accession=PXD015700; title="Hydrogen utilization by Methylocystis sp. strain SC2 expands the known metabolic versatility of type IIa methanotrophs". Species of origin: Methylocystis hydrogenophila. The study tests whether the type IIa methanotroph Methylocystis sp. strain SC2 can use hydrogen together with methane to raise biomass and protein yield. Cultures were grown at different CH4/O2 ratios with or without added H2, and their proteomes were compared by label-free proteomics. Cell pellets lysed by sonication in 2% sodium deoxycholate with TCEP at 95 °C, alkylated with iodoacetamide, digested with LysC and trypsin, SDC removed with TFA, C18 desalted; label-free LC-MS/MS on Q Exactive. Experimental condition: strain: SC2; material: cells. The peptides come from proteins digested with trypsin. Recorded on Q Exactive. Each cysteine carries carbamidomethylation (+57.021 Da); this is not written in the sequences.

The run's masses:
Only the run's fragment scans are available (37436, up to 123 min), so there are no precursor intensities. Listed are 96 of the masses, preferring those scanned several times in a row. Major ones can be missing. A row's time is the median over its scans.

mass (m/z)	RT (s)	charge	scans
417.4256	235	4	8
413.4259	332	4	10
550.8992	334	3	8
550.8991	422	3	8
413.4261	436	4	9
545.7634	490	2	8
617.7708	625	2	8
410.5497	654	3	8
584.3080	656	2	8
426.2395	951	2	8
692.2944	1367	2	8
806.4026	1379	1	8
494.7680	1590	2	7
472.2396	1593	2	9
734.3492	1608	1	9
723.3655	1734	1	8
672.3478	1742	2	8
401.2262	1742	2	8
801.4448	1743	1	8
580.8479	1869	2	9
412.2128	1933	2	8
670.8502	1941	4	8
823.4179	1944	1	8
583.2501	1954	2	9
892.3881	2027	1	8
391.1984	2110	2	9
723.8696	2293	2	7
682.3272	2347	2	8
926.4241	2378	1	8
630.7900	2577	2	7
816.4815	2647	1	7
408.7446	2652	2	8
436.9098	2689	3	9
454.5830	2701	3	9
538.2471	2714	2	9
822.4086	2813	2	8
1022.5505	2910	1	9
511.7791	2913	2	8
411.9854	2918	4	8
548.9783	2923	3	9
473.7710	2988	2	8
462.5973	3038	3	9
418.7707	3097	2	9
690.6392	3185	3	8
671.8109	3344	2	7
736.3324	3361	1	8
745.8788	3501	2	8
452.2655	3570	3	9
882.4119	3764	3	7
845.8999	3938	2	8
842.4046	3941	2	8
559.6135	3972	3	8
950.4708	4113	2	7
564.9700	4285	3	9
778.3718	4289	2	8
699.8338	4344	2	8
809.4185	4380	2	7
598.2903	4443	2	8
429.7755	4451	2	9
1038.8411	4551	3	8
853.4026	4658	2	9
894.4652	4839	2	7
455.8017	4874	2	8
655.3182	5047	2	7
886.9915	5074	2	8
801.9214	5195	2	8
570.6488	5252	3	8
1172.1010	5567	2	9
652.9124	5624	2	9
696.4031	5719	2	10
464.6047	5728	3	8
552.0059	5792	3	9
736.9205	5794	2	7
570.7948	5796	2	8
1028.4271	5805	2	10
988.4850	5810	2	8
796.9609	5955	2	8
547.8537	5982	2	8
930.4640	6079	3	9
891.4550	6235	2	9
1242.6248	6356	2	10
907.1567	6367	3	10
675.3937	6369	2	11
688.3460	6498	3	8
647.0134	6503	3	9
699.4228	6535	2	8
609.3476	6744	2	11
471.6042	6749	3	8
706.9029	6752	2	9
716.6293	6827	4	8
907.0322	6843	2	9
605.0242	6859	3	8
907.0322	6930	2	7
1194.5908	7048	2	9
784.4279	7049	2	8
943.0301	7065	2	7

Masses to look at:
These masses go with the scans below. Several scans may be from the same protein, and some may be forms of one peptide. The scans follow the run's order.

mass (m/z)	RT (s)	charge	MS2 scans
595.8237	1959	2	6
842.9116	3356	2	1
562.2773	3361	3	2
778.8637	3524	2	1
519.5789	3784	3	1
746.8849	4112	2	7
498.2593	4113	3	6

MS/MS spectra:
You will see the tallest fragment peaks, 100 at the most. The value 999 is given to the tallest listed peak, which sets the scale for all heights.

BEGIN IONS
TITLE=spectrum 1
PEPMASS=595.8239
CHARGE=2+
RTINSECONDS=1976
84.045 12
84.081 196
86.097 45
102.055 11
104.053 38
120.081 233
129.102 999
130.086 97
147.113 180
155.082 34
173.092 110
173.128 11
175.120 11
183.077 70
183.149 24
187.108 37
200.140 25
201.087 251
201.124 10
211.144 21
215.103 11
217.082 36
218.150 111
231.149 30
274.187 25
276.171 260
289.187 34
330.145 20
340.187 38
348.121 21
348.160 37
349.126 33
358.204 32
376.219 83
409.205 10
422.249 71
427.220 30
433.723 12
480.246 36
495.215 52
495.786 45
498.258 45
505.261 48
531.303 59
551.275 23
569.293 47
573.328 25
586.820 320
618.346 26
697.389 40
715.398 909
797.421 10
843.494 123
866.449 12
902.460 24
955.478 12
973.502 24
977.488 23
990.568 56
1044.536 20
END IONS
Labelled peaks:
84.045  immonium E-H2O
84.081  immonium K-NH3
86.097  immonium L/I
102.055  a1
120.081  immonium F
129.102  y1-H2O
130.086  y1-NH3
147.113  y1
173.092  a2
183.077  b2-H2O
183.149  internal PI-CO
200.140  y2-H2O
201.087  b2
201.124  y2-NH3
211.144  internal PI
217.082  internal ES
218.150  y2
276.171  internal FK
289.187  y3
330.145  b3-H2O
340.187  internal PIE
348.160  b3
358.204  y7²⁺
376.219  y4
422.249  y8²⁺
427.220  internal PIES
495.786  y9²⁺
498.258  internal PIESA
505.261  y5
531.303  y10²⁺
569.293  internal PIESAA
586.820  precursor-H2O²⁺
618.346  y6
697.389  y7-H2O
715.398  y7
797.421  b7-H2O
843.494  y8
902.460  b8
973.502  b9
990.568  y9
1044.536  b10
Sequences that fit:
#1 EAFKPIESAAK, probability 99%
From: Phasin family protein (F7D13_00735, A0ABX6EFE8, Methylocystis rosea)

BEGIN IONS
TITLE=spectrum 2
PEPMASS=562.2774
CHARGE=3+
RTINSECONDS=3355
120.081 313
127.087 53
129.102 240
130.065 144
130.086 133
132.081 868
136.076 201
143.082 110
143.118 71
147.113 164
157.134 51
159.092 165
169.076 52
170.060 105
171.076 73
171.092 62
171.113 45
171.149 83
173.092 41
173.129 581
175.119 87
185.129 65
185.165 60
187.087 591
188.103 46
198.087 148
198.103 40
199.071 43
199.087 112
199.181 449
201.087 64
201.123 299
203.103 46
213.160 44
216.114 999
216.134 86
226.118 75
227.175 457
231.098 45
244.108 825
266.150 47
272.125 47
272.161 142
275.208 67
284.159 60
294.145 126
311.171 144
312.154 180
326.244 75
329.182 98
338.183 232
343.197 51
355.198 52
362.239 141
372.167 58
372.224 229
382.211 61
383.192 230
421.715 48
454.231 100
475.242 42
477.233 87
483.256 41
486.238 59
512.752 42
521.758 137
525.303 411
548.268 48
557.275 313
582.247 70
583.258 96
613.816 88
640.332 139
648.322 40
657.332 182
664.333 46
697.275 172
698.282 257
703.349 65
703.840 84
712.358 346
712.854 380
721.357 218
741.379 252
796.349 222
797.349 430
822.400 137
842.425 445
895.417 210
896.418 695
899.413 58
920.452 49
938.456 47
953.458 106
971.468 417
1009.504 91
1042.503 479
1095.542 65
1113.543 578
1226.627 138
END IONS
Labelled peaks:
129.102  y1-H2O
130.086  y1-NH3
136.076  immonium Y
143.082  internal AA
147.113  y1
157.134  internal IA-CO
159.092  immonium W
173.092  internal AE-CO
173.129  internal SI-CO
185.129  internal IA
201.087  internal AE
201.123  internal SI
203.103  internal TT
216.114  a2
216.134  internal SK
231.098  internal ET
244.108  b2
272.125  internal AAE
272.161  internal SIA
275.208  y2
311.171  internal QSI-H2O
312.154  y5-NH3²⁺
329.182  internal QSI
343.197  internal SIAA
362.239  y3
372.167  b3
421.715  y7²⁺
477.233  y8-H2O²⁺
486.238  y8²⁺
512.752  y9-H2O²⁺
521.758  y9²⁺
525.303  y4
548.268  y10-H2O²⁺
557.275  y10²⁺
613.816  y11²⁺
640.332  y5
648.322  y12-H2O²⁺
657.332  y12²⁺
712.358  y13-H2O²⁺
712.854  y13-NH3²⁺
721.357  y13²⁺
741.379  y6
842.425  y7
953.458  y8-H2O
971.468  y8
1042.503  y9
1095.542  y10-H2O
1113.543  y10
1226.627  y11
Sequences that fit:
#1 GWQSIAAETTDYSKK, probability 99%
From: Phasin family protein (F7D13_00735, A0ABX6EFE8, Methylocystis rosea)

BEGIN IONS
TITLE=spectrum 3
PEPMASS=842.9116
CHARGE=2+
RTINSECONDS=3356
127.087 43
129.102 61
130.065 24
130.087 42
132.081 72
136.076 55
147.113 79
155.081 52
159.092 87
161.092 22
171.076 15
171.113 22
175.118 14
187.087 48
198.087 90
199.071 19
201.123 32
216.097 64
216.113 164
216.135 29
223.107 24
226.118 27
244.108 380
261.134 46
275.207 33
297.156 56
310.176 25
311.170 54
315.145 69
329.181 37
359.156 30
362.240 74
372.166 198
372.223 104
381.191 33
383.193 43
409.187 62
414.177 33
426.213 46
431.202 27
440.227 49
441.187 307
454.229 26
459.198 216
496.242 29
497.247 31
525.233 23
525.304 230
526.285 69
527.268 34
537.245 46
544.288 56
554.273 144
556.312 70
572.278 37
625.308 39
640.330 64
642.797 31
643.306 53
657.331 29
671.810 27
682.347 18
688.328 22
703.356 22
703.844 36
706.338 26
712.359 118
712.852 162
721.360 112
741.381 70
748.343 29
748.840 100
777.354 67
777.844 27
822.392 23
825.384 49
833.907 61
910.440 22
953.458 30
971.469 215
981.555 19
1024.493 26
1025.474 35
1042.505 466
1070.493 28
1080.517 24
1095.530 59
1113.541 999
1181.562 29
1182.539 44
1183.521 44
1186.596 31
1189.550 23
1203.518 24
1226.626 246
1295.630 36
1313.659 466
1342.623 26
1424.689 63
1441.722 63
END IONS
Same neutral mass as scan 2, at another charge and at about the same time. Shared peaks include that scan's y5, y6, y8, y9, y10, y11, y12²⁺ and y13²⁺.
Labelled peaks:
129.102  y1-H2O
130.087  y1-NH3
136.076  immonium Y
147.113  y1
159.092  immonium W
198.087  internal QS-H2O
201.123  internal SI
216.097  internal QS
216.113  a2
216.135  internal SK
244.108  b2
275.207  y2
311.170  internal QSI-H2O
315.145  internal WQ
329.181  internal QSI
362.240  y3
372.166  b3
431.202  a4
441.187  b4-H2O
459.198  b4
525.304  y4
544.288  a5
554.273  b5-H2O
572.278  b5
625.308  b6-H2O
640.330  y5
657.331  y12²⁺
712.359  y13-H2O²⁺
712.852  y13-NH3²⁺
721.360  y13²⁺
741.381  y6
825.384  b8-H2O
833.907  precursor-H2O²⁺
953.458  y8-H2O
971.469  y8
1024.493  y9-H2O
1025.474  y9-NH3
1042.505  y9
1095.530  y10-H2O
1113.541  y10
1226.626  y11
1313.659  y12
1424.689  y13-NH3
1441.722  y13
Sequences that fit:
#1 GWQSIAAETTDYSKK, probability 99%
From: Phasin family protein (F7D13_00735, A0ABX6EFE8, Methylocystis rosea)

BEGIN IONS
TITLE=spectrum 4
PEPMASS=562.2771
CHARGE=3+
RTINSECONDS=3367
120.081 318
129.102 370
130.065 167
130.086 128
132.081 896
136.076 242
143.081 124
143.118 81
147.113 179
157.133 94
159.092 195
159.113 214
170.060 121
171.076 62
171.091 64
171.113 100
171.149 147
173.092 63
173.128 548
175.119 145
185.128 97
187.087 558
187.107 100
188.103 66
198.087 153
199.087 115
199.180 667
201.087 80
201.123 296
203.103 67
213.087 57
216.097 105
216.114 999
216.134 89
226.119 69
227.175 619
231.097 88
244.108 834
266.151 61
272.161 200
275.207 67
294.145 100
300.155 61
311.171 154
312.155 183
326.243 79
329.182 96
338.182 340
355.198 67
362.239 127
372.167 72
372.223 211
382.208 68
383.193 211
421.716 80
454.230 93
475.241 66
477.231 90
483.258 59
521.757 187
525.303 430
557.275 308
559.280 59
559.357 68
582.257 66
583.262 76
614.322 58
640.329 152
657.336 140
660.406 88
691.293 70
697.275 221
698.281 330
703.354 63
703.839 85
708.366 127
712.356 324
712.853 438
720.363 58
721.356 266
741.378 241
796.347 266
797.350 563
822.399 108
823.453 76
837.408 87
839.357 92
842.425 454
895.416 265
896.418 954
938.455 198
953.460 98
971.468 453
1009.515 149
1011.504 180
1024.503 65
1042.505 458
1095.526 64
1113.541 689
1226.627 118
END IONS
The same neutral mass as scan 3, at another charge and at about the same time. Recurring here: that scan's y5, y6, y8, y9, y10, y11, y12²⁺ and y13²⁺.
Labelled peaks:
129.102  y1-H2O
130.086  y1-NH3
136.076  immonium Y
147.113  y1
159.092  immonium W
216.114  a2
244.108  b2
272.161  internal SIA
275.207  y2
311.171  internal QSI-H2O
312.155  y5-NH3²⁺
329.182  internal QSI
362.239  y3
372.167  b3
421.716  y7²⁺
477.231  y8-H2O²⁺
521.757  y9²⁺
525.303  y4
557.275  y10²⁺
640.329  y5
657.336  y12²⁺
712.356  y13-H2O²⁺
712.853  y13-NH3²⁺
721.356  y13²⁺
741.378  y6
842.425  y7
953.460  y8-H2O
971.468  y8
1024.503  y9-H2O
1042.505  y9
1095.526  y10-H2O
1113.541  y10
1226.627  y11
Sequences that fit:
#1 GWQSIAAETTDYSKK, probability 99%
From: Phasin family protein (F7D13_00735, A0ABX6EFE8, Methylocystis rosea)

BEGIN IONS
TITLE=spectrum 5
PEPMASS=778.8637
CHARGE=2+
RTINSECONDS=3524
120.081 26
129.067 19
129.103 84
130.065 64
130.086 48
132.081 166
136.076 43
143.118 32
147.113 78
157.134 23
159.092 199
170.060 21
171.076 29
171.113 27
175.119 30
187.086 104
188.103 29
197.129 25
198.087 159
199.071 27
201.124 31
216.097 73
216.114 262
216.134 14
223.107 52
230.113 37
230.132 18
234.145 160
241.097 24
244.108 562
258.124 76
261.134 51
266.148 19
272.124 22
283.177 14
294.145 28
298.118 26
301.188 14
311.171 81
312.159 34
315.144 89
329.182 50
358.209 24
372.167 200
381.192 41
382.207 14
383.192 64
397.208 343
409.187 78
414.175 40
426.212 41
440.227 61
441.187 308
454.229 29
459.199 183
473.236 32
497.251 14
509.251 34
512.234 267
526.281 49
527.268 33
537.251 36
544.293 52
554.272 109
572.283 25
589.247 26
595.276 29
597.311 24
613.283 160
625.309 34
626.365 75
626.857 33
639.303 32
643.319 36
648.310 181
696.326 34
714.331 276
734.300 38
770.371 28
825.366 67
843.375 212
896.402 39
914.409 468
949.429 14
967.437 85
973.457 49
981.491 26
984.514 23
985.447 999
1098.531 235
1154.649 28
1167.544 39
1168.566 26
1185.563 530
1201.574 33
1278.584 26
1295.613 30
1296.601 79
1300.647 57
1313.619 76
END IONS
Compared with scan 3, the neutral mass is about 128.10 Da lighter. Shared peaks include scan 3's b2, b3, b4, b5 and y1. Shifted by that mass: that scan's y3 to 234.145 (y2 here), y4 to 397.208 (y3 here), y5 to 512.234 (y4 here), y6 to 613.283 (y5 here), y8 to 843.375 (y7 here).
Labelled peaks:
129.103  y1-H2O
130.086  y1-NH3
136.076  immonium Y
147.113  y1
159.092  immonium W
188.103  internal QS-CO
198.087  internal QS-H2O
201.124  internal SI
216.097  internal QS
216.114  a2
216.134  y2-H2O
234.145  y2
244.108  b2
272.124  internal AAE
311.171  internal QSI-H2O
315.144  internal WQ
329.182  internal QSI
372.167  b3
397.208  y3
441.187  b4-H2O
459.199  b4
512.234  y4
554.272  b5-H2O
572.283  b5
595.276  y5-H2O
613.283  y5
625.309  b6-H2O
643.319  b6
648.310  y12-H2O²⁺
696.326  y6-H2O
714.331  y6
825.366  y7-H2O
843.375  y7
896.402  y8-H2O
914.409  y8
967.437  y9-H2O
985.447  y9
1098.531  y10
1167.544  y11-H2O
1185.563  y11
1295.613  y12-H2O
1296.601  y12-NH3
1313.619  y12
Sequences that fit:
#1 GWQSIAAETTDYSK, probability 99%
From: Phasin family protein (F7D13_00735, A0ABX6EFE8, Methylocystis rosea)

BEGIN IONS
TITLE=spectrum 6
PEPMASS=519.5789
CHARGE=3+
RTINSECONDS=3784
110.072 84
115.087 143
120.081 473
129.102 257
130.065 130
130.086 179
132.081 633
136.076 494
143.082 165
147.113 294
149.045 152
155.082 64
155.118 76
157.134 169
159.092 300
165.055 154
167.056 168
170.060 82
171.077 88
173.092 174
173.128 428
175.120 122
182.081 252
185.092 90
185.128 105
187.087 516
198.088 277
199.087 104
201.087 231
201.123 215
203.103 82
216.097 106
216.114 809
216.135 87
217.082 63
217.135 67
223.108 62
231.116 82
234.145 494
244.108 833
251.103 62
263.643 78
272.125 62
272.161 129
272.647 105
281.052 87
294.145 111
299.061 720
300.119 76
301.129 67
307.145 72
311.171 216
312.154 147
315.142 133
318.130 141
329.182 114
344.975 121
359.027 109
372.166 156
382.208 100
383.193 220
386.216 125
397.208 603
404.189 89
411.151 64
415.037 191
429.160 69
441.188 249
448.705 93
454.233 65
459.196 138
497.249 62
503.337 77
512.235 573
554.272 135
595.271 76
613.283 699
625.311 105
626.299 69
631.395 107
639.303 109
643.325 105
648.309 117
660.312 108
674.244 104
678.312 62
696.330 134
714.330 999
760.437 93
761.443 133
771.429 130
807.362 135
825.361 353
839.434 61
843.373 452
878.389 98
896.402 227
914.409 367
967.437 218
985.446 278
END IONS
The same neutral mass as scan 5, at another charge, but 4 min later. Shared peaks include that scan's y2, y3, y4, y5, y6, y7, y8 and y9.
Labelled peaks:
115.087  internal AA-CO
129.102  y1-H2O
130.086  y1-NH3
136.076  immonium Y
143.082  internal AA
147.113  y1
157.134  internal IA-CO
159.092  immonium W
173.092  internal AE-CO
173.128  internal SI-CO
185.092  internal TT-H2O
185.128  internal IA
198.088  internal QS-H2O
201.087  internal AE
201.123  internal SI
203.103  internal TT
216.097  internal QS
216.114  a2
216.135  y2-H2O
217.082  internal TD
223.108  internal YS-CO
234.145  y2
244.108  b2
251.103  internal YS
272.125  internal AAE
272.161  internal SIA
300.119  internal TTD-H2O
307.145  y5²⁺
311.171  internal QSI-H2O
315.142  internal WQ
318.130  internal TTD
329.182  internal QSI
372.166  b3
397.208  y3
441.188  b4-H2O
448.705  y8-H2O²⁺
459.196  b4
512.235  y4
554.272  b5-H2O
595.271  y5-H2O
613.283  y5
625.311  b6-H2O
626.299  b6-NH3
643.325  b6
648.309  y12-H2O²⁺
714.330  y6
825.361  y7-H2O
843.373  y7
896.402  y8-H2O
914.409  y8
967.437  y9-H2O
985.446  y9
Sequences that fit:
#1 GWQSIAAETTDYSK, probability 99%
From: Phasin family protein (F7D13_00735, A0ABX6EFE8, Methylocystis rosea)

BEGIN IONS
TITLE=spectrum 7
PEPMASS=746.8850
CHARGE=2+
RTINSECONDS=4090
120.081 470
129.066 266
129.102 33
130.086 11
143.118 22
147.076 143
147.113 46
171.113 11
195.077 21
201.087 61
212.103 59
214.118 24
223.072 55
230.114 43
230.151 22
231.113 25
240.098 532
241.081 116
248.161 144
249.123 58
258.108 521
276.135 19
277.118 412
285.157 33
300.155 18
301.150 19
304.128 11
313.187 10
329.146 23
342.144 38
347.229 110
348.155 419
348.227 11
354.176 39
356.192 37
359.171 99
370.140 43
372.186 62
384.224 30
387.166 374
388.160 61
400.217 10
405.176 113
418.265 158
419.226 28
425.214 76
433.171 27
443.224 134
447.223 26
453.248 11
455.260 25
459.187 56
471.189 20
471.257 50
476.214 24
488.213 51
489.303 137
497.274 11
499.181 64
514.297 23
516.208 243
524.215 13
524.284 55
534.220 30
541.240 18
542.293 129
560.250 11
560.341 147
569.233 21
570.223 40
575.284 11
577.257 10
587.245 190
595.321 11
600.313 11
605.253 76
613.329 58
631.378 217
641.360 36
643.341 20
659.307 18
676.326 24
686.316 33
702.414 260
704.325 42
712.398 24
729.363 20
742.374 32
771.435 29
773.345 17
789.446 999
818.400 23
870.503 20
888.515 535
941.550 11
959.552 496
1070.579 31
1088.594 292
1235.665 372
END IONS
Labelled peaks:
120.081  immonium F
129.102  y1-H2O
130.086  y1-NH3
143.118  internal AV-CO
147.113  y1
171.113  internal AV
201.087  internal EA
214.118  internal AAA
230.114  a2
230.151  y2-H2O
240.098  b2-H2O
241.081  b2-NH3
248.161  y2
249.123  internal FE-CO
258.108  b2
276.135  internal QF
277.118  internal FE
285.157  internal AAAA
300.155  internal EAV
301.150  internal SAAA
313.187  internal AAAV
347.229  y3
348.155  internal FEA
387.166  b3-H2O
405.176  b3
418.265  y4
447.223  internal FEAV
476.214  internal QFEA
489.303  y5
516.208  b4-H2O
534.220  b4
560.341  y6
577.257  a5
587.245  b5-H2O
605.253  b5
631.378  y7
676.326  a6
686.316  b6-H2O
702.414  y8
704.325  b6
771.435  y9-H2O
773.345  b7-H2O
789.446  y9
870.503  y10-H2O
888.515  y10
941.550  y11-H2O
959.552  y11
1070.579  y12-H2O
1088.594  y12
1235.665  y13
Sequences that fit:
#1 EQFEAVSAAAAAVTK, probability 99%
From: Phasin family protein (F7D13_00735, A0ABX6EFE8, Methylocystis rosea)

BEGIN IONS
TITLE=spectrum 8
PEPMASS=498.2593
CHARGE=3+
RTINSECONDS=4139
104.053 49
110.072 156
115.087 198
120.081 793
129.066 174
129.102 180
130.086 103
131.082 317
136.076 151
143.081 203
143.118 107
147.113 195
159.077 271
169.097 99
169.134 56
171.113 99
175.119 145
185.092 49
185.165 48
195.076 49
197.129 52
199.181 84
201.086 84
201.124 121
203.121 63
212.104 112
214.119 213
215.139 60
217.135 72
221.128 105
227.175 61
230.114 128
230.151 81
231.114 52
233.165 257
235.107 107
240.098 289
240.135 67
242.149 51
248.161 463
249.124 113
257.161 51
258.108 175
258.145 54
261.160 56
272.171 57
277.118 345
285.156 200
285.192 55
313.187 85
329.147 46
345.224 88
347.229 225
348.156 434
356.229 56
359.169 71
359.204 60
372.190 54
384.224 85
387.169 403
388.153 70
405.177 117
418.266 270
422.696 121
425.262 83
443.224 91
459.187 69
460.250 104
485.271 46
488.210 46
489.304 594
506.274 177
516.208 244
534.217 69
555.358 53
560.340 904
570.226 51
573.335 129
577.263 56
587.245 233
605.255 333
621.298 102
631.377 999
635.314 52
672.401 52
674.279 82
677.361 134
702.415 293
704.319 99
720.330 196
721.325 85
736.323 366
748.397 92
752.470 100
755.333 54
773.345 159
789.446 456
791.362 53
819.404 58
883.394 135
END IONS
Same neutral mass as scan 7, at another charge. Recurring here: that scan's y2, y3, y4, y5, y6, y7, y8 and y9.
Labelled peaks:
115.087  internal AA-CO
120.081  immonium F
129.102  y1-H2O
130.086  y1-NH3
131.082  internal SA-CO
143.081  internal AA
143.118  internal AV-CO
147.113  y1
159.077  internal SA
171.113  internal AV
201.086  internal EA
201.124  y4-NH3²⁺
214.119  internal AAA
230.114  a2
230.151  y2-H2O
240.098  b2-H2O
240.135  internal AVS-H2O
242.149  internal AAV
248.161  y2
249.124  internal FE-CO
258.108  b2
258.145  internal AVS
277.118  internal FE
285.156  internal AAAA
313.187  internal AAAV
347.229  y3
348.156  internal FEA
387.169  b3-H2O
388.153  b3-NH3
405.177  b3
418.266  y4
489.304  y5
516.208  b4-H2O
534.217  b4
560.340  y6
577.263  a5
587.245  b5-H2O
605.255  b5
631.377  y7
702.415  y8
704.319  b6
773.345  b7-H2O
789.446  y9
791.362  b7
Sequences that fit:
#1 EQFEAVSAAAAAVTK, probability 99%
From: Phasin family protein (F7D13_00735, A0ABX6EFE8, Methylocystis rosea)

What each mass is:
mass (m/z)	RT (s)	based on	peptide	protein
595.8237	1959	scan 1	EAFKPIESAAK	Phasin family protein (A0ABX6EFE8)
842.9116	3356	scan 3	GWQSIAAETTDYSKK	Phasin family protein (A0ABX6EFE8)
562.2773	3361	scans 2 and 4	GWQSIAAETTDYSKK	Phasin family protein (A0ABX6EFE8)
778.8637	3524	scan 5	GWQSIAAETTDYSK	Phasin family protein (A0ABX6EFE8)
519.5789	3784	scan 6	GWQSIAAETTDYSK	Phasin family protein (A0ABX6EFE8)
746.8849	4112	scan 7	EQFEAVSAAAAAVTK	Phasin family protein (A0ABX6EFE8)
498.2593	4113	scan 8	EQFEAVSAAAAAVTK	Phasin family protein (A0ABX6EFE8)

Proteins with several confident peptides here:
- Scans 1, 2, 3, 4, 5, 6, 7 and 8: 4 peptides of Phasin family protein (F7D13_00735, A0ABX6EFE8, Methylocystis rosea). These scans cover residues 14-43 and 96-106 of its 112 residues.